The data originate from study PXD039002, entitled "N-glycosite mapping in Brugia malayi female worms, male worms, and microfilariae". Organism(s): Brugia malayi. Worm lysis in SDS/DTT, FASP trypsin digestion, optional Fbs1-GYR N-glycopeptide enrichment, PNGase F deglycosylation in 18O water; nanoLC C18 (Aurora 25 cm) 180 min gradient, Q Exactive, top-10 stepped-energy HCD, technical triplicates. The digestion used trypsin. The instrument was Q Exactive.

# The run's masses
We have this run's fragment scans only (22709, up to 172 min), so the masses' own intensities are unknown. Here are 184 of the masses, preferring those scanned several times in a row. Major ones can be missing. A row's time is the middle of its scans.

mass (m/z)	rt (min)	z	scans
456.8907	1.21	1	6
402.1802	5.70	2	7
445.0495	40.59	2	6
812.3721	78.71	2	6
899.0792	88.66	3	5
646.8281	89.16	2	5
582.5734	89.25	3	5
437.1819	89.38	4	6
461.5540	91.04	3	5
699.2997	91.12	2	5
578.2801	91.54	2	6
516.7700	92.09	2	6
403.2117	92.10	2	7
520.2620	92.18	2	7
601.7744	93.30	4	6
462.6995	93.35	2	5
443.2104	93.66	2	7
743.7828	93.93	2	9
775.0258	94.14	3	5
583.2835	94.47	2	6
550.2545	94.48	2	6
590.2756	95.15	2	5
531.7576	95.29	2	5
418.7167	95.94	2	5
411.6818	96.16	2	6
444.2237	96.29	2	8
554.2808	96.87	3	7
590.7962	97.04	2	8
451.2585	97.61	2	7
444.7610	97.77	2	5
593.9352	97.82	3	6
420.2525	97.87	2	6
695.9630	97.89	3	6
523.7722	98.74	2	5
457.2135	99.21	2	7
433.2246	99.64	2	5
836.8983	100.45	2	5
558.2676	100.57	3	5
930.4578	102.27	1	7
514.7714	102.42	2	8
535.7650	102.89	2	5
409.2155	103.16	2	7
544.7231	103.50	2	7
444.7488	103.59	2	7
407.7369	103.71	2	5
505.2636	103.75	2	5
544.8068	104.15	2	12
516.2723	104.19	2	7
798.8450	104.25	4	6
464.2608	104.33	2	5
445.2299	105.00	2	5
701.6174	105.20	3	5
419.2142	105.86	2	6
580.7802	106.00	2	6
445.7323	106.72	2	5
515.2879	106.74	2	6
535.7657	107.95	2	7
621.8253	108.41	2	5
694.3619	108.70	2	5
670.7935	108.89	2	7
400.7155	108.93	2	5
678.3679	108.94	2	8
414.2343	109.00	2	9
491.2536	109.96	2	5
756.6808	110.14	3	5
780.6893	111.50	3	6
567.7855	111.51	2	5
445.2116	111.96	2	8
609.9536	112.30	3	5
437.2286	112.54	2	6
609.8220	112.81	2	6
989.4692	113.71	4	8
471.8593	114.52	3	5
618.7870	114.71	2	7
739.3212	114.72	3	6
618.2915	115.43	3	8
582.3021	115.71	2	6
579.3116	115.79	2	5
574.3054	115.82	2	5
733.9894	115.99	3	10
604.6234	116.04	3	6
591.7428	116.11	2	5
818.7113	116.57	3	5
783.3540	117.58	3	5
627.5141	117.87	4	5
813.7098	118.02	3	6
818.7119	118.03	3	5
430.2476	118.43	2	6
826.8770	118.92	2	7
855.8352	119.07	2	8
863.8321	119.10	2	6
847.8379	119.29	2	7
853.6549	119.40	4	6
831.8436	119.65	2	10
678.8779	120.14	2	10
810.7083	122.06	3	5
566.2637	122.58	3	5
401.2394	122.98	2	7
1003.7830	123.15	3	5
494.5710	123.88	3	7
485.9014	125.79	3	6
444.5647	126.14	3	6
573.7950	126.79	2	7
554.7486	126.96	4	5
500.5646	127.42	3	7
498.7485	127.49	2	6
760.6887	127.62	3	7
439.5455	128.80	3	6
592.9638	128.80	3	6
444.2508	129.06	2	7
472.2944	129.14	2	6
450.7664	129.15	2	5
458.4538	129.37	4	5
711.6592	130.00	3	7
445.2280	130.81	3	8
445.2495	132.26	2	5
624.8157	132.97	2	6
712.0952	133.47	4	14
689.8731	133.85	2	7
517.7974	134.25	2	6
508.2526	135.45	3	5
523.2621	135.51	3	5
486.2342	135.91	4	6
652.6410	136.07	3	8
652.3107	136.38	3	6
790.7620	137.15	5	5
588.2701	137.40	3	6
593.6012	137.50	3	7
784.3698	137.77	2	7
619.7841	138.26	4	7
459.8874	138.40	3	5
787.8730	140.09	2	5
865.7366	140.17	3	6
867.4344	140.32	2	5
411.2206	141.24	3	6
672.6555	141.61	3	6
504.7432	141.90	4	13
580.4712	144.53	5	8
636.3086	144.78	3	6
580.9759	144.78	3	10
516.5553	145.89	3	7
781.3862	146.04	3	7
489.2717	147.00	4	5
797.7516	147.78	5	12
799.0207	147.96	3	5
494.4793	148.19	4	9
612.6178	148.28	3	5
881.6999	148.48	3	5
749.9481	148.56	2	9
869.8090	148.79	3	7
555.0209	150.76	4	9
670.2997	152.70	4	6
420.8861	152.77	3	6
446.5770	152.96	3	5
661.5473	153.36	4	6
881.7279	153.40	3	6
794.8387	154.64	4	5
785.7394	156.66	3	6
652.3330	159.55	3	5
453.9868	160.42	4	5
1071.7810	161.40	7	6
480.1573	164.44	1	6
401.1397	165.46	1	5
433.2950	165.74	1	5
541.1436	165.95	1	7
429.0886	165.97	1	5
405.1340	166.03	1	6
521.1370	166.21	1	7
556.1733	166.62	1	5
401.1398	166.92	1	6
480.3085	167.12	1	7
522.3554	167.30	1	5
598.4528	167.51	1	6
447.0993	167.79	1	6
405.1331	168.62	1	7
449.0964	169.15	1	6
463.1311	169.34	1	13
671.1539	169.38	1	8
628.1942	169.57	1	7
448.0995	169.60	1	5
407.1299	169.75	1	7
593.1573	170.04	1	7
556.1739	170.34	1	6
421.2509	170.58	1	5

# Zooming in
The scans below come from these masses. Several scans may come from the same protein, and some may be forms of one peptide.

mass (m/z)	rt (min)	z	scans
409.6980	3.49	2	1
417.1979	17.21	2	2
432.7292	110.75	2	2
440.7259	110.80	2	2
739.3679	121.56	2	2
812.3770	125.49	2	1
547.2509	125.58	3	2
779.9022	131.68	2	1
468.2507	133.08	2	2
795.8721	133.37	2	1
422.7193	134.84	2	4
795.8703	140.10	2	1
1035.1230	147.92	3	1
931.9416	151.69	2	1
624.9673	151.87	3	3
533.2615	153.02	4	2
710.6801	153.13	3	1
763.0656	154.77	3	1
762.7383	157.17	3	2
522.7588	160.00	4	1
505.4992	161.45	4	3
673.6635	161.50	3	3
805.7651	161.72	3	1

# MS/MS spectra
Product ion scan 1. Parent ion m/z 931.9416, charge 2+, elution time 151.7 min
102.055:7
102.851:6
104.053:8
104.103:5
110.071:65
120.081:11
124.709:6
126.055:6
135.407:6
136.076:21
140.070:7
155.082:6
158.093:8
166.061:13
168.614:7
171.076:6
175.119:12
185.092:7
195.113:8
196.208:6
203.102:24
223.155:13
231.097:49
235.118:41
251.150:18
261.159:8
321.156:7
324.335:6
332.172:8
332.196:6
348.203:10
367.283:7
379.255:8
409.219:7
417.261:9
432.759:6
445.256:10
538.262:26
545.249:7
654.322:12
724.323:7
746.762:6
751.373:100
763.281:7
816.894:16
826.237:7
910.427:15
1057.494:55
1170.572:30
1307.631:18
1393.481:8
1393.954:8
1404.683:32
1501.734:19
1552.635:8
ID: TEMPPHLFAVSDEAYR 0.99
Protein: BMA-UNC-54 (bma-unc-54.2, A0A0K0JD94)
Marked peaks: y1 at 175.12 | y3 at 409.22 | y4 at 538.26 | y8 at 910.43 | y9 at 1057.49 | y10 at 1170.57 | y11 at 1307.63 | y11^2+ at 654.32 | y12 at 1404.68 | y13 at 1501.73 | y13^2+ at 751.37 | y14^2+ at 816.89 | b2 at 231.10 | y1-17 at 158.09 | y2-17 at 321.16 | a2 at 203.10 | internal PP at 195.11 | internal HL-28 at 223.16 | internal PH at 235.12 | internal HL at 251.15 | internal LF at 261.16 | internal PPH at 332.17 | internal LFA at 332.20 | internal PHL at 348.20 | internal PPHL at 445.26 | imm(E) at 102.06 | imm(M) at 104.05 | imm(H) at 110.07 | imm(F) at 120.08 | imm(Y) at 136.08

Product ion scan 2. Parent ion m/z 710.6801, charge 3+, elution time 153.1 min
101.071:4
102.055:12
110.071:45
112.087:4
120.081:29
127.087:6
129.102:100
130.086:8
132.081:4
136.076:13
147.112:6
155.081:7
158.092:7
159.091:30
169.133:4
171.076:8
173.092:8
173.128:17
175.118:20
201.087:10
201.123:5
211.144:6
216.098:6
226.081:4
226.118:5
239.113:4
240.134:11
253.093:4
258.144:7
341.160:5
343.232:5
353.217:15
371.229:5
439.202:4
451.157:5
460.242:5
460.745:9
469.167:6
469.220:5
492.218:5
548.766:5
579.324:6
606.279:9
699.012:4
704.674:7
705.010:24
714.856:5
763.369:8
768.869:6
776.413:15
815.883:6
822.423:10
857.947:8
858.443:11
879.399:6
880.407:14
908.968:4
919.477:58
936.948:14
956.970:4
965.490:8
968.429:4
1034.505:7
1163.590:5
ID: [Acetyl]-SKLESDHEKDPGWQYLR 0.99
Protein: BMA-UNC-54 (bma-unc-54.2, A0A0K0JD94)
Marked peaks: y1 at 175.12 | y4 at 579.32 | y6 at 822.42 | y7 at 919.48 | y7^2+ at 460.24 | y8 at 1034.51 | y11^2+ at 714.86 | y13^2+ at 815.88 | y14^2+ at 880.41 | y15^2+ at 936.95 | b2 at 258.14 | b3 at 371.23 | b8 at 968.43 | b9^2+ at 548.77 | b10^2+ at 606.28 | y1-17 at 158.09 | y12-18^2+ at 763.37 | b2-18 at 240.13 | b3-18 at 353.22 | a1 at 102.06 | a3 at 343.23 | precursor-18^3+ at 704.67 | precursor-17^3+ at 705.01 | internal PG-28 at 127.09 | internal PG at 155.08 | internal DH at 253.09 | internal PGW at 341.16 | internal ESDH at 469.17 | internal PGWQ at 469.22 | imm(Q) at 101.07 | imm(H) at 110.07 | imm(R-17) at 112.09 | imm(Y) at 136.08 | imm(W) at 159.09

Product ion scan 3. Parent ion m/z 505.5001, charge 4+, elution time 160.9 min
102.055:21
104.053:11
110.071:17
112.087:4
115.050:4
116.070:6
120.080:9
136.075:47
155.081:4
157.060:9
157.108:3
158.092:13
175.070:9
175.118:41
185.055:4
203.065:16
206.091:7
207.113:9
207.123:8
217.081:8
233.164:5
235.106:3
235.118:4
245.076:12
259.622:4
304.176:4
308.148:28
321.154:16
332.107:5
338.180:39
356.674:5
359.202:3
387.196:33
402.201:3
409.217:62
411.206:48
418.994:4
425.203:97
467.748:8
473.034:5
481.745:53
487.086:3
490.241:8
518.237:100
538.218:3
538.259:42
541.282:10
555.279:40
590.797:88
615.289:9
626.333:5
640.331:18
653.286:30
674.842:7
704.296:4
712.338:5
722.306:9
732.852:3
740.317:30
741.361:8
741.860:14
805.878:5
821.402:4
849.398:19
Relative to scan 1, the neutral mass is about 156.10 Da heavier. Recurring here: that scan's y1, y3 and y4. Shifted by that mass: that scan's b2 to 387.20 (b3 here).
ID: RTEMPPHLFAVSDEAYR 0.99
Protein: BMA-UNC-54 (bma-unc-54.2, A0A0K0JD94)
Marked peaks: y1 at 175.12 | y2 at 338.18 | y3 at 409.22 | y4 at 538.26 | y5 at 653.29 | y6 at 740.32 | b3 at 387.20 | b4 at 518.24 | b4^2+ at 259.62 | b5 at 615.29 | b5^2+ at 308.15 | b6 at 712.34 | b6^2+ at 356.67 | b7 at 849.40 | b7^2+ at 425.20 | b8^2+ at 481.75 | b9^2+ at 555.28 | b10^2+ at 590.80 | b11^2+ at 640.33 | b13^2+ at 741.36 | b14^2+ at 805.88 | y1-18 at 157.11 | y1-17 at 158.09 | y2-17 at 321.15 | y6-18 at 722.31 | b12-18^2+ at 674.84 | b13-17^2+ at 732.85 | a3 at 359.20 | a4 at 490.24 | a7 at 821.40 | internal SD-28 at 175.07 | internal SD-18 at 185.06 | internal SD at 203.07 | internal AY-28 at 207.11 | internal PH-28 at 207.12 | internal DE-28 at 217.08 | internal AY at 235.11 | internal PH at 235.12 | internal DE at 245.08 | internal SDE at 332.11 | imm(E) at 102.06 | imm(M) at 104.05 | imm(H) at 110.07 | imm(R-17) at 112.09 | imm(F) at 120.08 | imm(Y) at 136.08 | b13^2+ iso1 at 741.86

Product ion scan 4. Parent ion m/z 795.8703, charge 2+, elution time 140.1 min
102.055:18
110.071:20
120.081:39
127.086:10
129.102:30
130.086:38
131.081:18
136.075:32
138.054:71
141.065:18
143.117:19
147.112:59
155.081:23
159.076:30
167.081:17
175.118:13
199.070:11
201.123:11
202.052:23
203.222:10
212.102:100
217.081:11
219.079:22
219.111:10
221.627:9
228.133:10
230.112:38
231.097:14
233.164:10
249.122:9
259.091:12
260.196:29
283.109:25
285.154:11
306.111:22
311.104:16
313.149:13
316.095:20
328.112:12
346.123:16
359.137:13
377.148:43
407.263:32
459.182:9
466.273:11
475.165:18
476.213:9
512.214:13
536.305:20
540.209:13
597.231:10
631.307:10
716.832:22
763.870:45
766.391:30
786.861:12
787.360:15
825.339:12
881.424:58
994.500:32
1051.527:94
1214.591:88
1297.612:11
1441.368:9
ID: ASAM[Oxidation]YGIDTEEFLK 0.99
Protein: BMA-UNC-54 (bma-unc-54.2, A0A0K0JD94)
Marked peaks: y1 at 147.11 | y2 at 260.20 | y3 at 407.26 | y4 at 536.31 | y6 at 766.39 | y7 at 881.42 | y8 at 994.50 | y9 at 1051.53 | y10 at 1214.59 | y12^2+ at 716.83 | b2 at 159.08 | b3 at 230.11 | b4 at 377.15 | b5 at 540.21 | b6 at 597.23 | b8 at 825.34 | y1-18 at 129.10 | y1-17 at 130.09 | b2-18 at 141.07 | b3-18 at 212.10 | b4-64 at 313.15 | b4-18 at 359.14 | b5-64 at 476.21 | a2 at 131.08 | a5 at 512.21 | precursor-64^2+ at 763.87 | precursor-18^2+ at 786.86 | precursor-17^2+ at 787.36 | internal DT-18 at 199.07 | internal DT at 217.08 | internal AM[Oxidation] at 219.08 | internal TE at 231.10 | internal EE at 259.09 | internal M[Oxidation]Y-28 at 283.11 | internal SAM[Oxidation] at 306.11 | internal M[Oxidation]Y at 311.10 | internal DTE-18 at 328.11 | internal DTE at 346.12 | internal DTEE at 475.17 | imm(E) at 102.06 | imm(F) at 120.08 | imm(Y) at 136.08

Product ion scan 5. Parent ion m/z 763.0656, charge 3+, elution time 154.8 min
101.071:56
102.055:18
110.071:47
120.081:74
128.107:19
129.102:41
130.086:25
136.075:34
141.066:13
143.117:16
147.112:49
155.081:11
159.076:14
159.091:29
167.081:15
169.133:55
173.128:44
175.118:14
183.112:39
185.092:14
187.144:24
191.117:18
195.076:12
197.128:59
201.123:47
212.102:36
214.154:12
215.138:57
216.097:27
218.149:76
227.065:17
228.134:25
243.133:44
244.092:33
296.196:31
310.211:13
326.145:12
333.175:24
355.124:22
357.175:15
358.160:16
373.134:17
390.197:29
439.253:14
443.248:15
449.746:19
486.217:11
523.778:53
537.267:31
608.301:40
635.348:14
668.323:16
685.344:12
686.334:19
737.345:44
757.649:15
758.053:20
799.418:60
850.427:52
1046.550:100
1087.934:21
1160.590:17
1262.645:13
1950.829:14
ID: VTLEDQIVQTNPVLEAFGN[Deamidated]AK 0.99
Protein: BMA-UNC-54 (bma-unc-54.2, A0A0K0JD94)
Marked peaks: y1 at 147.11 | y2 at 218.15 | y3 at 333.18 | y4 at 390.20 | y5 at 537.27 | y6 at 608.30 | y7 at 737.35 | y8 at 850.43 | y10 at 1046.55 | y10^2+ at 523.78 | y11 at 1160.59 | b2 at 201.12 | b4 at 443.25 | b6 at 686.33 | b7 at 799.42 | y1-18 at 129.10 | y1-17 at 130.09 | b2-18 at 183.11 | b3-18 at 296.20 | b6-18 at 668.32 | a2 at 173.13 | internal PV-28 at 169.13 | internal TL-28 at 187.14 | internal PV at 197.13 | internal NP at 212.10 | internal TL at 215.14 | internal TN at 216.10 | internal VQ at 228.13 | internal LE at 243.13 | internal DQ at 244.09 | internal PVL at 310.21 | internal EDQ-18 at 355.12 | internal DQI at 357.18 | internal LED at 358.16 | internal EDQ at 373.13 | internal PVLE at 439.25 | internal LEDQ at 486.22 | imm(Q) at 101.07 | imm(E) at 102.06 | imm(F) at 120.08

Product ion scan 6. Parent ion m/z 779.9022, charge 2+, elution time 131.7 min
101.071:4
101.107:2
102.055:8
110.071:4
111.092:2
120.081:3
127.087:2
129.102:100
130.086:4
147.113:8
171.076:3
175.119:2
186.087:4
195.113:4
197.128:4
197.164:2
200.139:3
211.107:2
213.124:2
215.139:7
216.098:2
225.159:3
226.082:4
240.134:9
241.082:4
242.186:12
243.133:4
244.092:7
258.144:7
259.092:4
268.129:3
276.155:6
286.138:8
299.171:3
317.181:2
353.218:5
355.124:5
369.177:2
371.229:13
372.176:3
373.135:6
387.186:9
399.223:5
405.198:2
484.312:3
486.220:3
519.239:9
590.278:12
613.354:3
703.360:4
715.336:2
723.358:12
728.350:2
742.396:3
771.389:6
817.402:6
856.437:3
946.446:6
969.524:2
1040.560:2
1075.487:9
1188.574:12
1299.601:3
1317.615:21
ID: IKELEENIANEEK 0.99
Protein: BMA-UNC-54 (bma-unc-54.2, A0A0K0JD94)
Marked peaks: y1 at 147.11 | y2 at 276.16 | y3 at 405.20 | y4 at 519.24 | y5 at 590.28 | y6 at 703.36 | y7 at 817.40 | y8 at 946.45 | y9 at 1075.49 | y10 at 1188.57 | y11 at 1317.62 | y12^2+ at 723.36 | b2 at 242.19 | b3 at 371.23 | b4 at 484.31 | b5 at 613.35 | b6 at 742.40 | b7 at 856.44 | b8 at 969.52 | b9 at 1040.56 | y1-18 at 129.10 | y1-17 at 130.09 | y2-18 at 258.14 | y3-18 at 387.19 | y11-18 at 1299.60 | b2-17 at 225.16 | b3-18 at 353.22 | precursor-17^2+ at 771.39 | internal AN at 186.09 | internal EL-28 at 215.14 | internal EN-28 at 216.10 | internal EN-18 at 226.08 | internal EE-18 at 241.08 | internal EL at 243.13 | internal EN at 244.09 | internal EE at 259.09 | internal NIA at 299.17 | internal EEN-18 at 355.12 | internal ELE at 372.18 | internal EEN at 373.14 | internal LEEN at 486.22 | imm(K) at 101.11 | imm(E) at 102.06

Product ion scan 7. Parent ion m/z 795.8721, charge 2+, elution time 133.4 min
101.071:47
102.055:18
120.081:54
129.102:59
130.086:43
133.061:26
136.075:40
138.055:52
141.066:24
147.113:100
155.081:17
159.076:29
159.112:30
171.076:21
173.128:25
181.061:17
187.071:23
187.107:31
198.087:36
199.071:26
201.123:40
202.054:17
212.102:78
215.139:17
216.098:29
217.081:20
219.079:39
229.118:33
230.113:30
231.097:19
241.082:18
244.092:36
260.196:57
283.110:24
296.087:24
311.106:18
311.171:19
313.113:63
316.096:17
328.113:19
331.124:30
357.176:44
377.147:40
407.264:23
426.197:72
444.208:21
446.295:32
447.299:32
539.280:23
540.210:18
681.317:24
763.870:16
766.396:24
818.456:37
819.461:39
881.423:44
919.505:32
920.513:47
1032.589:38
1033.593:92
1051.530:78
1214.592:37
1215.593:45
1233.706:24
The same precursor as scan 4, but 7 min earlier. The peaks in common include scan 4's b5, y1, y2, y3, y6, y7, y9 and y10.
ID: ASAM[Oxidation]YGIDTEEFLK 0.99
Protein: BMA-UNC-54 (bma-unc-54.2, A0A0K0JD94)
Marked peaks: y1 at 147.11 | y2 at 260.20 | y3 at 407.26 | y6 at 766.40 | y7 at 881.42 | y9 at 1051.53 | y10 at 1214.59 | y11^2+ at 681.32 | b2 at 159.08 | b3 at 230.11 | b4 at 377.15 | b5 at 540.21 | y1-18 at 129.10 | y1-17 at 130.09 | b2-18 at 141.07 | b3-18 at 212.10 | precursor-64^2+ at 763.87 | imm(E) at 102.06 | imm(F) at 120.08 | imm(Y) at 136.08 | y10 iso1 at 1215.59
Probably mixed in: IDQSILTGESVSVIK/2 at m/z 794.94, with b2 at 229.12 | b3 at 357.18 | b4 at 444.21 | y4 at 446.30 | y8 at 818.46 | y9 at 919.51 | y10 at 1032.59

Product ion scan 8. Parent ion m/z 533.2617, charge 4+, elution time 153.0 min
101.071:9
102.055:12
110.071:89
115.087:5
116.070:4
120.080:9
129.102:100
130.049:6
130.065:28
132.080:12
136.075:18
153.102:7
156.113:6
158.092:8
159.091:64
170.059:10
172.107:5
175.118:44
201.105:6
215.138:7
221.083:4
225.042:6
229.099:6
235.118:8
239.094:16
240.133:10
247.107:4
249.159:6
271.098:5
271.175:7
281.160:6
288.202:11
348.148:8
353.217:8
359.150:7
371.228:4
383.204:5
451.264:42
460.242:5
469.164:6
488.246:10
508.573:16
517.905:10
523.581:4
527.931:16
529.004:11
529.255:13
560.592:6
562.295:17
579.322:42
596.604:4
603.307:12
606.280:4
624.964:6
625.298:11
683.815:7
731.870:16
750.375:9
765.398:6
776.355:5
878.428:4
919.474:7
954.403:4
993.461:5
The same neutral mass as scan 2, at another charge and at about the same time. Recurring here: that scan's b3, b10^2+, y1, y4, y7 and y7^2+.
ID: [Acetyl]-SKLESDHEKDPGWQYLR 0.99
Protein: BMA-UNC-54 (bma-unc-54.2, A0A0K0JD94)
Marked peaks: y1 at 175.12 | y2 at 288.20 | y3 at 451.26 | y4 at 579.32 | y5 at 765.40 | y5^2+ at 383.20 | y7 at 919.47 | y7^2+ at 460.24 | y15^3+ at 624.96 | b1 at 130.05 | b3 at 371.23 | b10^2+ at 606.28 | b13^2+ at 776.36 | b13^3+ at 517.91 | b14^3+ at 560.59 | y1-17 at 158.09 | y2-17 at 271.18 | y4-17 at 562.30 | b2-18 at 240.13 | b3-18 at 353.22 | a1 at 102.06 | precursor-17^4+ at 529.00 | internal ESDH at 469.16 | imm(Q) at 101.07 | imm(H) at 110.07 | imm(Y) at 136.08 | imm(W) at 159.09 | precursor-17^4+ iso1 at 529.26 | y15^3+ iso1 at 625.30
Probably mixed in: HPMIKDQFGEIER/3 at m/z 533.94, with b2 at 235.12 | y5 at 603.31 | y6 at 750.38 | y7 at 878.43 | y8 at 993.46

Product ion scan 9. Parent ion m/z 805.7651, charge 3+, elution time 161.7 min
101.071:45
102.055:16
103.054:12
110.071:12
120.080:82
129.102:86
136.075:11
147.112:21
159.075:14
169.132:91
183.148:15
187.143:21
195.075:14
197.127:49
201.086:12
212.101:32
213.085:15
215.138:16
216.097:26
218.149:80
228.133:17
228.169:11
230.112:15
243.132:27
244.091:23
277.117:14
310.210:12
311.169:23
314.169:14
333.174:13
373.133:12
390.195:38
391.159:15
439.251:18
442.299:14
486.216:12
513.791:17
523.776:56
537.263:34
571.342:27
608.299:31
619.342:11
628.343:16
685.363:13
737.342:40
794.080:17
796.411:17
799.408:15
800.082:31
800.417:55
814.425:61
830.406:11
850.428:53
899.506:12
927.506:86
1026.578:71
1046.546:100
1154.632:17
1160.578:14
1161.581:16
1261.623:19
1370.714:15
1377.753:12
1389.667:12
Relative to scan 5, this peptide measures about 128.10 Da heavier. The peaks in common include scan 5's y4, y5, y6, y7, y8, y10, y10^2+ and y11. Moved by the same mass: scan 5's b4 to 571.34 (b5 here), b6 to 814.43 (b7 here), b7 to 927.51 (b8 here).
ID: KVTLEDQIVQTNPVLEAFGN[Deamidated]AK 0.99
Protein: BMA-UNC-54 (bma-unc-54.2, A0A0K0JD94)
Marked peaks: y1 at 147.11 | y2 at 218.15 | y3 at 333.17 | y4 at 390.20 | y5 at 537.26 | y6 at 608.30 | y7 at 737.34 | y8 at 850.43 | y10 at 1046.55 | y10^2+ at 523.78 | y11 at 1160.58 | y12 at 1261.62 | b2 at 228.17 | b4 at 442.30 | b5 at 571.34 | b7 at 814.43 | b8 at 927.51 | b9 at 1026.58 | b9^2+ at 513.79 | b10 at 1154.63 | b11^2+ at 628.34 | b12^2+ at 685.36 | y1-18 at 129.10 | b7-18 at 796.41 | b11-18^2+ at 619.34 | precursor-17^3+ at 800.08 | internal PV-28 at 169.13 | internal TL-28 at 187.14 | internal PV at 197.13 | internal EA at 201.09 | internal NP at 212.10 | internal TL at 215.14 | internal TN at 216.10 | internal VQ at 228.13 | internal QT at 230.11 | internal LE at 243.13 | internal DQ at 244.09 | internal PVL at 310.21 | internal NPV at 311.17 | internal LEA at 314.17 | internal EDQ at 373.13 | internal AFGN[Deamidated] at 391.16 | internal PVLE at 439.25 | internal LEDQ at 486.22 | imm(Q) at 101.07 | imm(E) at 102.06 | imm(F) at 120.08 | precursor-17^3+ iso1 at 800.42 | y11 iso1 at 1161.58

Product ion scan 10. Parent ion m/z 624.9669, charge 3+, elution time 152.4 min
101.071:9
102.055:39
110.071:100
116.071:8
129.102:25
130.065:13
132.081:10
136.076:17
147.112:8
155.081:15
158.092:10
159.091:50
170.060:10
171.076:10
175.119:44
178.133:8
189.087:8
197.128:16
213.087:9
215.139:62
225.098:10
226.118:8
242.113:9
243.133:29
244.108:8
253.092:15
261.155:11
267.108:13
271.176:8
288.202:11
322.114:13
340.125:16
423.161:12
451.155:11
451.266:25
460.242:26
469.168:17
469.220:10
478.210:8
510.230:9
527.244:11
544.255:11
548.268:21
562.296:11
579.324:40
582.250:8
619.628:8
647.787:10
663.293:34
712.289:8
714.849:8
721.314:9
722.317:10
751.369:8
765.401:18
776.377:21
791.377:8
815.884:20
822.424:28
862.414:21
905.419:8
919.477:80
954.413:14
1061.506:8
Against scan 8, this peptide measures about 257.14 Da lighter. Recurring here: scan 8's y1, y2, y3, y4, y5, y7 and y7^2+. Moved by the same mass, divided by the ion's charge: that scan's b13^2+ to 647.79 (b11^2+ here).
ID: LESDHEKDPGWQYLR 0.99
Protein: BMA-UNC-54 (bma-unc-54.2, A0A0K0JD94)
Marked peaks: y1 at 175.12 | y2 at 288.20 | y3 at 451.27 | y4 at 579.32 | y5 at 765.40 | y6 at 822.42 | y7 at 919.48 | y7^2+ at 460.24 | y11^2+ at 714.85 | y13^2+ at 815.88 | y13^3+ at 544.26 | b2 at 243.13 | b5 at 582.25 | b8 at 954.41 | b11^2+ at 647.79 | y1-17 at 158.09 | y2-17 at 271.18 | y4-17 at 562.30 | a2 at 215.14 | internal PG at 155.08 | internal DP at 213.09 | internal DH-28 at 225.10 | internal GW at 244.11 | internal DH at 253.09 | internal HE at 267.11 | internal SDH-18 at 322.11 | internal SDH at 340.13 | internal ESDH at 469.17 | internal PGWQ at 469.22 | internal WQY at 478.21 | internal DHEK at 510.23 | imm(Q) at 101.07 | imm(E) at 102.06 | imm(H) at 110.07 | imm(Y) at 136.08 | imm(W) at 159.09

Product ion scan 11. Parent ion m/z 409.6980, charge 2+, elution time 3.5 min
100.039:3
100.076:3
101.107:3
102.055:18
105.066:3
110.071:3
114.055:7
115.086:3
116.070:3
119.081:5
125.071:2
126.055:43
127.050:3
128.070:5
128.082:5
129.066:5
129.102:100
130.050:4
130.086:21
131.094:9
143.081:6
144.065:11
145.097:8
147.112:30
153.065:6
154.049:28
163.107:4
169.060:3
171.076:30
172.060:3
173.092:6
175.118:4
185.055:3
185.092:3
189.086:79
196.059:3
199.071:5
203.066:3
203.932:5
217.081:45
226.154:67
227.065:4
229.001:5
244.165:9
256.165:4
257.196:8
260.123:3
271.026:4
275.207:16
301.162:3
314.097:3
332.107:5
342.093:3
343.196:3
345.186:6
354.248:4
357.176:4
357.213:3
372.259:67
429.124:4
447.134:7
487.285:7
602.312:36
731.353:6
ID: SEDDPKK 0.99
Protein: BMA-UNC-54 (bma-unc-54.2, A0A0K0JD94)
Marked peaks: y1 at 147.11 | y2 at 275.21 | y3 at 372.26 | y4 at 487.29 | y5 at 602.31 | y6 at 731.35 | b2 at 217.08 | b3 at 332.11 | b4 at 447.13 | y1-18 at 129.10 | y1-17 at 130.09 | y2-18 at 257.20 | y3-18 at 354.25 | y6-18^2+ at 357.18 | b2-18 at 199.07 | b3-18 at 314.10 | b4-18 at 429.12 | a2 at 189.09 | internal PK at 226.15 | imm(K) at 101.11 | imm(E) at 102.06

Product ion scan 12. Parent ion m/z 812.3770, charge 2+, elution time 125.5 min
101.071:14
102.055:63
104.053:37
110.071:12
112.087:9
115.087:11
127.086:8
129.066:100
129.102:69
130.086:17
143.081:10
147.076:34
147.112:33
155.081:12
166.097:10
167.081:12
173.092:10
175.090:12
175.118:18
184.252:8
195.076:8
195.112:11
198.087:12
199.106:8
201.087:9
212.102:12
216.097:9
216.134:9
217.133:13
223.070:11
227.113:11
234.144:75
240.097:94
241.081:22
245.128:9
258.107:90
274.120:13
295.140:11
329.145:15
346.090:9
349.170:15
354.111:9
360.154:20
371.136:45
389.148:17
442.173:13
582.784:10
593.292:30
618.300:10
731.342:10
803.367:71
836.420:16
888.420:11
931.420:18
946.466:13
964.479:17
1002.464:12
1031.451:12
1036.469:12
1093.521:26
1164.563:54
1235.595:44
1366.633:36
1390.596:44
ID: EQMAAEQSRPFDSK 0.99
Protein: BMA-UNC-54 (bma-unc-54.2, A0A0K0JD94)
Marked peaks: y1 at 147.11 | y2 at 234.14 | y3 at 349.17 | y5 at 593.29 | y7 at 836.42 | y8 at 964.48 | y9 at 1093.52 | y10 at 1164.56 | y10^2+ at 582.78 | y11 at 1235.60 | y11^2+ at 618.30 | y12 at 1366.63 | b2 at 258.11 | b3 at 389.15 | b9 at 1031.45 | b12 at 1390.60 | y1-18 at 129.10 | y1-17 at 130.09 | y2-18 at 216.13 | y8-18 at 946.47 | b2-18 at 240.10 | b2-17 at 241.08 | b3-18 at 371.14 | b4-18 at 442.17 | a1 at 102.06 | precursor-18^2+ at 803.37 | internal AA-28 at 115.09 | internal AA at 143.08 | internal AE-28 at 173.09 | internal QS-18 at 198.09 | internal AE at 201.09 | internal QS at 216.10 | internal PF-28 at 217.13 | internal PF at 245.13 | internal MAA at 274.12 | internal AEQ at 329.15 | internal PFD at 360.15 | imm(Q) at 101.07 | imm(M) at 104.05 | imm(R-17) at 112.09

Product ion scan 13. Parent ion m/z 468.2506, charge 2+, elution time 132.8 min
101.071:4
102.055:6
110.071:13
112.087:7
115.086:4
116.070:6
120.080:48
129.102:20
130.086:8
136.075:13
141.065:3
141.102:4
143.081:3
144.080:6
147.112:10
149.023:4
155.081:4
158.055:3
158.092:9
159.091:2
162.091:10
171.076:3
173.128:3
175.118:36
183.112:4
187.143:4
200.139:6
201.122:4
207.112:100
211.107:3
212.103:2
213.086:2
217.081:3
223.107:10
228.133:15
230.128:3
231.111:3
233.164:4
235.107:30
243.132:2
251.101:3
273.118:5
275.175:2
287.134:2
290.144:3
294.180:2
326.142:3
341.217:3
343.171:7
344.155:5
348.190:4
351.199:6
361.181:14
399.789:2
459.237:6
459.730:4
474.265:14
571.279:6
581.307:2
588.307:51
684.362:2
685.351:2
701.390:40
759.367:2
ID: SFINLADR 0.99
Protein: BMA-UNC-54 (bma-unc-54.2, A0A0K0JD94)
Marked peaks: y1 at 175.12 | y2 at 290.14 | y3 at 361.18 | y4 at 474.27 | y5 at 588.31 | y6 at 701.39 | y6^2+ at 351.20 | b2 at 235.11 | b3 at 348.19 | y1-17 at 158.09 | y2-17 at 273.12 | y3-18 at 343.17 | y3-17 at 344.16 | y5-17 at 571.28 | y6-17 at 684.36 | a2 at 207.11 | internal IN-28 at 200.14 | internal IN at 228.13 | internal INL at 341.22 | imm(R-17) at 112.09 | imm(F) at 120.08

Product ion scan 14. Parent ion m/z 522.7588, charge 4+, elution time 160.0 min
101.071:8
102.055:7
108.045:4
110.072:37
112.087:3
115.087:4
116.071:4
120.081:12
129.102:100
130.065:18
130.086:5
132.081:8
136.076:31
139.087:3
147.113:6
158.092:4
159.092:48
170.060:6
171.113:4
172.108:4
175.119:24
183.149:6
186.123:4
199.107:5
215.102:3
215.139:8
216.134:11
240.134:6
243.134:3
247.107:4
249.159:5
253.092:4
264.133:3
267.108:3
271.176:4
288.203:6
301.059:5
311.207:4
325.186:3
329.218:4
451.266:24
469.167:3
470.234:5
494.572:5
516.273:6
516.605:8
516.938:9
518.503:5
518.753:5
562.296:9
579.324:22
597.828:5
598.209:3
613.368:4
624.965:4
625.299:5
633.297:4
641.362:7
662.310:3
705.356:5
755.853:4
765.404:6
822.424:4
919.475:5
Relative to scan 8, this peptide measures about 42.01 Da lighter. The peaks in common include scan 8's y1, y2, y3, y4, y5, y7 and y15^3+. Moved by the same mass: scan 8's b3 to 329.22.
ID: SKLESDHEKDPGWQYLR 0.99
Protein: BMA-UNC-54 (bma-unc-54.2, A0A0K0JD94)
Marked peaks: y1 at 175.12 | y2 at 288.20 | y3 at 451.27 | y4 at 579.32 | y5 at 765.40 | y6 at 822.42 | y7 at 919.48 | y15^3+ at 624.97 | b2 at 216.13 | b3 at 329.22 | b12^2+ at 662.31 | y1-17 at 158.09 | y2-17 at 271.18 | y4-17 at 562.30 | b2-17 at 199.11 | b3-18 at 311.21 | b9-18^2+ at 518.75 | precursor-17^4+ at 518.50 | internal LE-28 at 215.14 | internal LE at 243.13 | internal DH at 253.09 | internal HE at 267.11 | internal ESDH at 469.17 | imm(Q) at 101.07 | imm(E) at 102.06 | imm(H) at 110.07 | imm(R-17) at 112.09 | imm(Y) at 136.08 | imm(W) at 159.09 | y15^3+ iso1 at 625.30

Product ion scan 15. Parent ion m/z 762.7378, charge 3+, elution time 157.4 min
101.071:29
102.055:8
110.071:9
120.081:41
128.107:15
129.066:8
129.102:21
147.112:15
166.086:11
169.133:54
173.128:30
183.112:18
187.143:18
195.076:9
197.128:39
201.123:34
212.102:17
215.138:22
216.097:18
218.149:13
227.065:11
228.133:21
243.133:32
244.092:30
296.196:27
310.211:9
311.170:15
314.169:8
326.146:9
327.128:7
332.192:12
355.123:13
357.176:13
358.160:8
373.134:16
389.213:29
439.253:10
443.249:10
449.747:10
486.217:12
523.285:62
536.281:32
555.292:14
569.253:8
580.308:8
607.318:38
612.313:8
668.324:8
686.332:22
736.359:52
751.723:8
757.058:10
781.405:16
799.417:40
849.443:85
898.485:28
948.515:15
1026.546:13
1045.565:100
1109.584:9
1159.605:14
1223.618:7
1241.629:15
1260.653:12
Compared with scan 5, this peptide measures about 0.98 Da lighter. Recurring here: that scan's b2, b4, b6, b7, y1 and y2. Moved by the same mass: scan 5's y3 to 332.19, y4 to 389.21, y5 to 536.28, y6 to 607.32, y7 to 736.36.
ID: VTLEDQIVQTNPVLEAFGNAK 0.99
Protein: BMA-UNC-54 (bma-unc-54.2, A0A0K0JD94)
Marked peaks: y1 at 147.11 | y2 at 218.15 | y3 at 332.19 | y4 at 389.21 | y5 at 536.28 | y6 at 607.32 | y7 at 736.36 | y8 at 849.44 | y9 at 948.52 | y10 at 1045.57 | y10^2+ at 523.29 | y11 at 1159.61 | y11^2+ at 580.31 | y12 at 1260.65 | b2 at 201.12 | b4 at 443.25 | b6 at 686.33 | b7 at 799.42 | b8 at 898.49 | b9 at 1026.55 | b11 at 1241.63 | y1-18 at 129.10 | b2-18 at 183.11 | b3-18 at 296.20 | b6-18 at 668.32 | b7-18 at 781.41 | b10-18 at 1109.58 | b11-18 at 1223.62 | a2 at 173.13 | precursor-17^3+ at 757.06 | internal PV-28 at 169.13 | internal TL-28 at 187.14 | internal PV at 197.13 | internal NP at 212.10 | internal TL at 215.14 | internal TN at 216.10 | internal VQ at 228.13 | internal LE at 243.13 | internal DQ at 244.09 | internal PVL at 310.21 | internal NPV at 311.17 | internal LEA at 314.17 | internal EDQ-18 at 355.12 | internal DQI at 357.18 | internal LED at 358.16 | internal EDQ at 373.13 | internal PVLE at 439.25 | internal LEDQ at 486.22 | imm(Q) at 101.07 | imm(E) at 102.06 | imm(F) at 120.08

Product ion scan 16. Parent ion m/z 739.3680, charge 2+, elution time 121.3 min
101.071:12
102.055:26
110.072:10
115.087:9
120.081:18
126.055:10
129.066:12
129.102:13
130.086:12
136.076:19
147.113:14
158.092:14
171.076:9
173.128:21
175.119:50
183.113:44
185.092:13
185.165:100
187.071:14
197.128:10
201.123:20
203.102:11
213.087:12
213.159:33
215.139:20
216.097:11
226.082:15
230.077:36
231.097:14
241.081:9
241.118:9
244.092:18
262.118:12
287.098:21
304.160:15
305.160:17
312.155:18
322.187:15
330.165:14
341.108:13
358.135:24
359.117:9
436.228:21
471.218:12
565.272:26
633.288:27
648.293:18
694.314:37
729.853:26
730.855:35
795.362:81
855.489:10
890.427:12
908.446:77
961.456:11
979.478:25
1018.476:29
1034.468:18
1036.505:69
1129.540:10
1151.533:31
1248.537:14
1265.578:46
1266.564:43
ID: LVNDGALTEENFR 0.99
Protein: BMA-UNC-54 (bma-unc-54.2, A0A0K0JD94)
Marked peaks: y1 at 175.12 | y2 at 322.19 | y3 at 436.23 | y4 at 565.27 | y5 at 694.31 | y6 at 795.36 | y7 at 908.45 | y8 at 979.48 | y9 at 1036.51 | y10 at 1151.53 | y11 at 1265.58 | y11^2+ at 633.29 | b2 at 213.16 | y1-17 at 158.09 | y2-17 at 305.16 | y7-18 at 890.43 | y11-17 at 1248.54 | a2 at 185.17 | precursor-17^2+ at 730.86 | internal GA-28 at 101.07 | internal GA at 129.07 | internal LT-18 at 197.13 | internal TE-28 at 203.10 | internal TE-18 at 213.09 | internal LT at 215.14 | internal EN-28 at 216.10 | internal EN-18 at 226.08 | internal ND at 230.08 | internal TE at 231.10 | internal EN at 244.09 | internal NF at 262.12 | internal NDG at 287.10 | internal NDGA at 358.14 | imm(E) at 102.06 | imm(F) at 120.08

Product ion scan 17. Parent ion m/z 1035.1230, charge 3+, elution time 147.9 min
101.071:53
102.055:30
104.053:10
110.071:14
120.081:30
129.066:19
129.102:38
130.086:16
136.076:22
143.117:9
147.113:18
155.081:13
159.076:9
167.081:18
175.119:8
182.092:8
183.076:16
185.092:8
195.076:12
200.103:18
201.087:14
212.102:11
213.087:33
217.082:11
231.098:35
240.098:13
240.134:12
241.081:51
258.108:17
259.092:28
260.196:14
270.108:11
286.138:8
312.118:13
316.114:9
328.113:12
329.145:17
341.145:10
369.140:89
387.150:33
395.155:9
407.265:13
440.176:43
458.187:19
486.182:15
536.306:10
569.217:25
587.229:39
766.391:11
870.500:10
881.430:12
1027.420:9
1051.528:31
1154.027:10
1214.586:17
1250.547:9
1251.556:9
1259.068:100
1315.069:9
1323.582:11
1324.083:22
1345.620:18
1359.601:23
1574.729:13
Against scan 7, the neutral mass is about 1512.62 Da heavier. Recurring here: scan 7's y1, y2, y3, y6, y7, y9 and y10.
ID: EEQAEPDGTDEAEKASAMYGIDTEEFLK 0.99
Protein: BMA-UNC-54 (bma-unc-54.2, A0A0K0JD94)
Marked peaks: y1 at 147.11 | y2 at 260.20 | y3 at 407.27 | y4 at 536.31 | y6 at 766.39 | y7 at 881.43 | y9 at 1051.53 | y10 at 1214.59 | y11 at 1345.62 | y14 at 1574.73 | y23^2+ at 1259.07 | y24^2+ at 1323.58 | b2 at 259.09 | b3 at 387.15 | b4 at 458.19 | b5 at 587.23 | y1-18 at 129.10 | y1-17 at 130.09 | y23-17^2+ at 1250.55 | y24-17^2+ at 1315.07 | b2-18 at 241.08 | b3-18 at 369.14 | b4-18 at 440.18 | b5-18 at 569.22 | a1 at 102.06 | a2 at 231.10 | internal GT at 159.08 | internal AE-18 at 183.08 | internal PD-28 at 185.09 | internal QA at 200.10 | internal AE at 201.09 | internal PD at 213.09 | internal TD at 217.08 | internal EQ-18 at 240.10 | internal EQ at 258.11 | internal PDG at 270.11 | internal GID at 286.14 | internal DEA at 316.11 | internal EQA at 329.15 | internal PDGTD at 486.18 | imm(Q) at 101.07 | imm(M) at 104.05 | imm(F) at 120.08 | imm(Y) at 136.08 | y24^2+ iso1 at 1324.08

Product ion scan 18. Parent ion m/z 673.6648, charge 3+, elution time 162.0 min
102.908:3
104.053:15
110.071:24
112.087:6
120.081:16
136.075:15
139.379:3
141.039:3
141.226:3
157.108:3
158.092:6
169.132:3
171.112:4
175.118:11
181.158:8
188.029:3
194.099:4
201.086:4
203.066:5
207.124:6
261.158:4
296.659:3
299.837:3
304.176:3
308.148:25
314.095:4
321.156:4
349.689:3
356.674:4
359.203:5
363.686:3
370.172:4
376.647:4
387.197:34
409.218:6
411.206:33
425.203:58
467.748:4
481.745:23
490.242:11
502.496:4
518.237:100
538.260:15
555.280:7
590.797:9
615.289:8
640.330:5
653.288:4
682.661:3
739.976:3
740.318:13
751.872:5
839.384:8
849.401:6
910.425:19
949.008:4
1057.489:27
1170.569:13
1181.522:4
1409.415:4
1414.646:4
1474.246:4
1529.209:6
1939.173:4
The same neutral mass as scan 3, in a different charge state. The peaks in common include scan 3's b9^2+, b10^2+, b11^2+, y1, y3, y4, y5 and y6.
ID: RTEMPPHLFAVSDEAYR 0.99
Protein: BMA-UNC-54 (bma-unc-54.2, A0A0K0JD94)
Marked peaks: y1 at 175.12 | y3 at 409.22 | y4 at 538.26 | y5 at 653.29 | y6 at 740.32 | y7 at 839.38 | y8 at 910.43 | y9 at 1057.49 | y10 at 1170.57 | b3 at 387.20 | b3^2+ at 194.10 | b4 at 518.24 | b5 at 615.29 | b5^2+ at 308.15 | b6^2+ at 356.67 | b7 at 849.40 | b7^2+ at 425.20 | b8^2+ at 481.75 | b9^2+ at 555.28 | b10^2+ at 590.80 | b11^2+ at 640.33 | y1-18 at 157.11 | y1-17 at 158.09 | y2-17 at 321.16 | b3-17 at 370.17 | a3 at 359.20 | a4 at 490.24 | internal AV at 171.11 | internal EA at 201.09 | internal SD at 203.07 | internal LF at 261.16 | imm(M) at 104.05 | imm(H) at 110.07 | imm(R-17) at 112.09 | imm(F) at 120.08 | imm(Y) at 136.08

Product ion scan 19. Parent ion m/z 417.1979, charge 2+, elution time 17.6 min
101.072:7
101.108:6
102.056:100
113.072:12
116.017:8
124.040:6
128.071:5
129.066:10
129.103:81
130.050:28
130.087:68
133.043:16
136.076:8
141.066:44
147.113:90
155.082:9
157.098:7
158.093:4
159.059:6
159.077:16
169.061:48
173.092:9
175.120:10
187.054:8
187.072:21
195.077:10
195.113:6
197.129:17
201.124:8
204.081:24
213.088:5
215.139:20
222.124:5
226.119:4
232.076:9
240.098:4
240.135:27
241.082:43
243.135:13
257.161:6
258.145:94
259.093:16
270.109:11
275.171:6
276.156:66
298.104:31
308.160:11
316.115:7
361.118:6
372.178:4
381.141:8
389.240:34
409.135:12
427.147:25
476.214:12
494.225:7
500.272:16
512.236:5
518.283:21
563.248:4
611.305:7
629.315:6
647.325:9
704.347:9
ID: EGEEIEK 0.99
Protein: BMA-UNC-54 (bma-unc-54.2, A0A0K0JD94)
Marked peaks: y1 at 147.11 | y2 at 276.16 | y3 at 389.24 | y4 at 518.28 | y5 at 647.33 | y6 at 704.35 | b2 at 187.07 | b3 at 316.12 | y1-18 at 129.10 | y1-17 at 130.09 | y2-18 at 258.15 | y4-18 at 500.27 | y5-18 at 629.32 | b2-18 at 169.06 | b3-18 at 298.10 | b4-18 at 427.15 | a1 at 102.06 | a2 at 159.08 | internal EI-28 at 215.14 | internal EE-18 at 241.08 | internal EI at 243.14 | internal EE at 259.09 | internal EEI at 372.18 | imm(K) at 101.11

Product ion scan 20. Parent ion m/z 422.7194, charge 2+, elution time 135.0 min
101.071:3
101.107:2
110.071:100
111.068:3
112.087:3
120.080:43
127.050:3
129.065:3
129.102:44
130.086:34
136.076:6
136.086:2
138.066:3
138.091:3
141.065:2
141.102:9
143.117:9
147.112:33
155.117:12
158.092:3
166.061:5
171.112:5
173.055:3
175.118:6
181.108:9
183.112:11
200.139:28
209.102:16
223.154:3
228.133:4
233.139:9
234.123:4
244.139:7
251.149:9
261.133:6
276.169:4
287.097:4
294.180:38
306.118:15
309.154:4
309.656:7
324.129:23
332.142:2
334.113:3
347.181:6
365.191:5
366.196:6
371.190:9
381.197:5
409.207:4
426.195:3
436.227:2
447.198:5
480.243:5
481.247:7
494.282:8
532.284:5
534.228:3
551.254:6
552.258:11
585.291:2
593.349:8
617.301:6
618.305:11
ID: NLHADFK 0.99
Protein: BMA-UNC-54 (bma-unc-54.2, A0A0K0JD94)
Marked peaks: y1 at 147.11 | y2 at 294.18 | y3 at 409.21 | y4 at 480.24 | y5 at 617.30 | y5^2+ at 309.15 | b2 at 228.13 | b3 at 365.19 | b4 at 436.23 | b5 at 551.25 | y1-18 at 129.10 | y1-17 at 130.09 | y2-18 at 276.17 | b3-18 at 347.18 | b5-17 at 534.23 | a2 at 200.14 | internal HA-28 at 181.11 | internal HA at 209.10 | internal LH-28 at 223.15 | internal LH at 251.15 | internal HAD at 324.13 | imm(K) at 101.11 | imm(H) at 110.07 | imm(F) at 120.08

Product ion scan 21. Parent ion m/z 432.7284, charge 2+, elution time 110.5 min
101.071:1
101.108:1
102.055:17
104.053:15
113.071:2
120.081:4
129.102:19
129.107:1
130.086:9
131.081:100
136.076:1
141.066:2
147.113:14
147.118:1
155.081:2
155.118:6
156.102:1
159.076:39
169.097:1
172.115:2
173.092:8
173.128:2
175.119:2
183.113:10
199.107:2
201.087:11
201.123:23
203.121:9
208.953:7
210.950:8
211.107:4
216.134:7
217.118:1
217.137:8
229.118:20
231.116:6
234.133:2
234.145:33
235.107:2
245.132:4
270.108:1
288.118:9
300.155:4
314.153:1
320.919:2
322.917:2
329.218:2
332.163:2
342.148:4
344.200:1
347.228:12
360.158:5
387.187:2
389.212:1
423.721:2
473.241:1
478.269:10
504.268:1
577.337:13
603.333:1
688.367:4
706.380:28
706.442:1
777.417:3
ID: SAEVMLSK 0.99
Protein: BMA-UNC-54 (bma-unc-54.2, A0A0K0JD94)
Marked peaks: y1 at 147.11 | y2 at 234.15 | y3 at 347.23 | y4 at 478.27 | y5 at 577.34 | y6 at 706.38 | y7 at 777.42 | y7^2+ at 389.21 | b2 at 159.08 | b3 at 288.12 | b4 at 387.19 | y1-18 at 129.10 | y1-17 at 130.09 | y2-18 at 216.13 | y2-17 at 217.12 | y3-18 at 329.22 | y6-18 at 688.37 | b2-18 at 141.07 | b3-18 at 270.11 | a2 at 131.08 | precursor-18^2+ at 423.72 | internal AE-28 at 173.09 | internal LS-28 at 173.13 | internal LS-18 at 183.11 | internal AE at 201.09 | internal LS at 201.12 | internal VM-28 at 203.12 | internal EV-18 at 211.11 | internal ML-28 at 217.14 | internal EV at 229.12 | internal VM at 231.12 | internal ML at 245.13 | internal AEV at 300.16 | internal MLS-18 at 314.15 | internal MLS at 332.16 | internal EVM-18 at 342.15 | internal VML at 344.20 | internal EVM at 360.16 | internal EVML at 473.24 | imm(K) at 101.11 | imm(E) at 102.06 | imm(M) at 104.05

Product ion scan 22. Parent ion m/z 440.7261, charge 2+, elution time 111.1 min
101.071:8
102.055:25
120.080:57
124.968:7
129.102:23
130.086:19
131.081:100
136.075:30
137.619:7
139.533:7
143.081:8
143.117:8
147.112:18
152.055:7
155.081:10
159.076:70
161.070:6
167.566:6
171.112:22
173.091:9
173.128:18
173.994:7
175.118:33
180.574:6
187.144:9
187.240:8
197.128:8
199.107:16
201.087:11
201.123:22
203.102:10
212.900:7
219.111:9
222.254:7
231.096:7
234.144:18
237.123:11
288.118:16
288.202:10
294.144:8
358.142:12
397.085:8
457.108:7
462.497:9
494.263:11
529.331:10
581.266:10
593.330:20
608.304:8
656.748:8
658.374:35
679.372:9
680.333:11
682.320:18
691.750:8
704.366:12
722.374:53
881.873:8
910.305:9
Against scan 21, this peptide measures about 16.00 Da heavier. Recurring here: that scan's b2, b3, y1 and y2. Moved by the same mass: that scan's y4 to 494.26, y5 to 593.33, y6 to 722.37.
ID: SAEVM[Oxidation]LSK 0.99
Protein: BMA-UNC-54 (bma-unc-54.2, A0A0K0JD94)
Marked peaks: y1 at 147.11 | y2 at 234.14 | y4 at 494.26 | y5 at 593.33 | y6 at 722.37 | b2 at 159.08 | b3 at 288.12 | y1-18 at 129.10 | y1-17 at 130.09 | y5-64 at 529.33 | y6-64 at 658.37 | y6-18 at 704.37 | a2 at 131.08 | imm(E) at 102.06

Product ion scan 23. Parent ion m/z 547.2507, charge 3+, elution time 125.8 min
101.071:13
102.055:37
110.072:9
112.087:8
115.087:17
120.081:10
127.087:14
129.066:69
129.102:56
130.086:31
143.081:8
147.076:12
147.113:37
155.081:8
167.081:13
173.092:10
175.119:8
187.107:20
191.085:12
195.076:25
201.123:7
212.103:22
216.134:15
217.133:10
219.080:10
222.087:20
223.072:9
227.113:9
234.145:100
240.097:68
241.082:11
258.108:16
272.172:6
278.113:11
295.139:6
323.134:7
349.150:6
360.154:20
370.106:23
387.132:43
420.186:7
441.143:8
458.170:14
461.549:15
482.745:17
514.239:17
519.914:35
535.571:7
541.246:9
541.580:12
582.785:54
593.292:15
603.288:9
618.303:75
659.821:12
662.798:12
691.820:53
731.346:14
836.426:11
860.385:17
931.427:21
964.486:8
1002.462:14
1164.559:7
Against scan 12, the neutral mass is about 15.99 Da heavier. Shared peaks include that scan's y1, y2, y5, y7, y8, y10, y10^2+ and y11^2+.
ID: EQM[Oxidation]AAEQSRPFDSK 0.99
Protein: BMA-UNC-54 (bma-unc-54.2, A0A0K0JD94)
Marked peaks: y1 at 147.11 | y2 at 234.15 | y5 at 593.29 | y7 at 836.43 | y8 at 964.49 | y8^2+ at 482.75 | y10 at 1164.56 | y10^2+ at 582.79 | y11^2+ at 618.30 | y12^2+ at 691.82 | y12^3+ at 461.55 | b2 at 258.11 | y1-18 at 129.10 | y1-17 at 130.09 | y2-18 at 216.13 | y12-64^2+ at 659.82 | b2-18 at 240.10 | b2-17 at 241.08 | b3-18 at 387.13 | b4-18 at 458.17 | a1 at 102.06 | precursor-18^3+ at 541.25 | precursor-17^3+ at 541.58 | internal AA-28 at 115.09 | internal AA at 143.08 | internal M[Oxidation]A-28 at 191.09 | internal M[Oxidation]A at 219.08 | internal PFD at 360.15 | imm(Q) at 101.07 | imm(R-17) at 112.09 | imm(F) at 120.08

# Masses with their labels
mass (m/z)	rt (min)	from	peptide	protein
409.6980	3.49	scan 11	SEDDPKK	bma-unc-54.2
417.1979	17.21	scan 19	EGEEIEK	bma-unc-54.2
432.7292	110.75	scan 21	SAEVMLSK	bma-unc-54.2
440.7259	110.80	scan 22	SAEVM[Oxidation]LSK	bma-unc-54.2
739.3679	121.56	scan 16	LVNDGALTEENFR	bma-unc-54.2
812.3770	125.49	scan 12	EQMAAEQSRPFDSK	bma-unc-54.2
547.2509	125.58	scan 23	EQM[Oxidation]AAEQSRPFDSK	bma-unc-54.2
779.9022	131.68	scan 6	IKELEENIANEEK	bma-unc-54.2
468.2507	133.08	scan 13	SFINLADR	bma-unc-54.2
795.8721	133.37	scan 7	ASAM[Oxidation]YGIDTEEFLK	bma-unc-54.2
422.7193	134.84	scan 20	NLHADFK	bma-unc-54.2
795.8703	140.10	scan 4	ASAM[Oxidation]YGIDTEEFLK	bma-unc-54.2
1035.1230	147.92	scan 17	EEQAEPDGTDEAEKASAMYGIDTEEFLK	bma-unc-54.2
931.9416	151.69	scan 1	TEMPPHLFAVSDEAYR	bma-unc-54.2
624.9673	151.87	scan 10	LESDHEKDPGWQYLR	bma-unc-54.2
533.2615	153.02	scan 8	[Acetyl]-SKLESDHEKDPGWQYLR	bma-unc-54.2
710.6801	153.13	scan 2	[Acetyl]-SKLESDHEKDPGWQYLR	bma-unc-54.2
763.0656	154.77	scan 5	VTLEDQIVQTNPVLEAFGN[Deamidated]AK	bma-unc-54.2
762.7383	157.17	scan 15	VTLEDQIVQTNPVLEAFGNAK	bma-unc-54.2
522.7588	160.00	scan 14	SKLESDHEKDPGWQYLR	bma-unc-54.2
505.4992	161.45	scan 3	RTEMPPHLFAVSDEAYR	bma-unc-54.2
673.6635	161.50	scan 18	RTEMPPHLFAVSDEAYR	bma-unc-54.2
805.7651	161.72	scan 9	KVTLEDQIVQTNPVLEAFGN[Deamidated]AK	bma-unc-54.2

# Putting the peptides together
- Scans 1, 2, 3, 4, 5, 6, 7, 8, 9, 10, 11, 12, 13, 14, 15, 16, 17, 18, 19, 20, 21, 22 and 23: 16 peptides of BMA-UNC-54 (bma-unc-54.2, A0A0K0JD94). These scans cover residues 2-18, 22-35, 148-164, 211-232, 368-395, 718-724, 737-764, 801-808, 852-858 and 863-875 of its 1957 residues.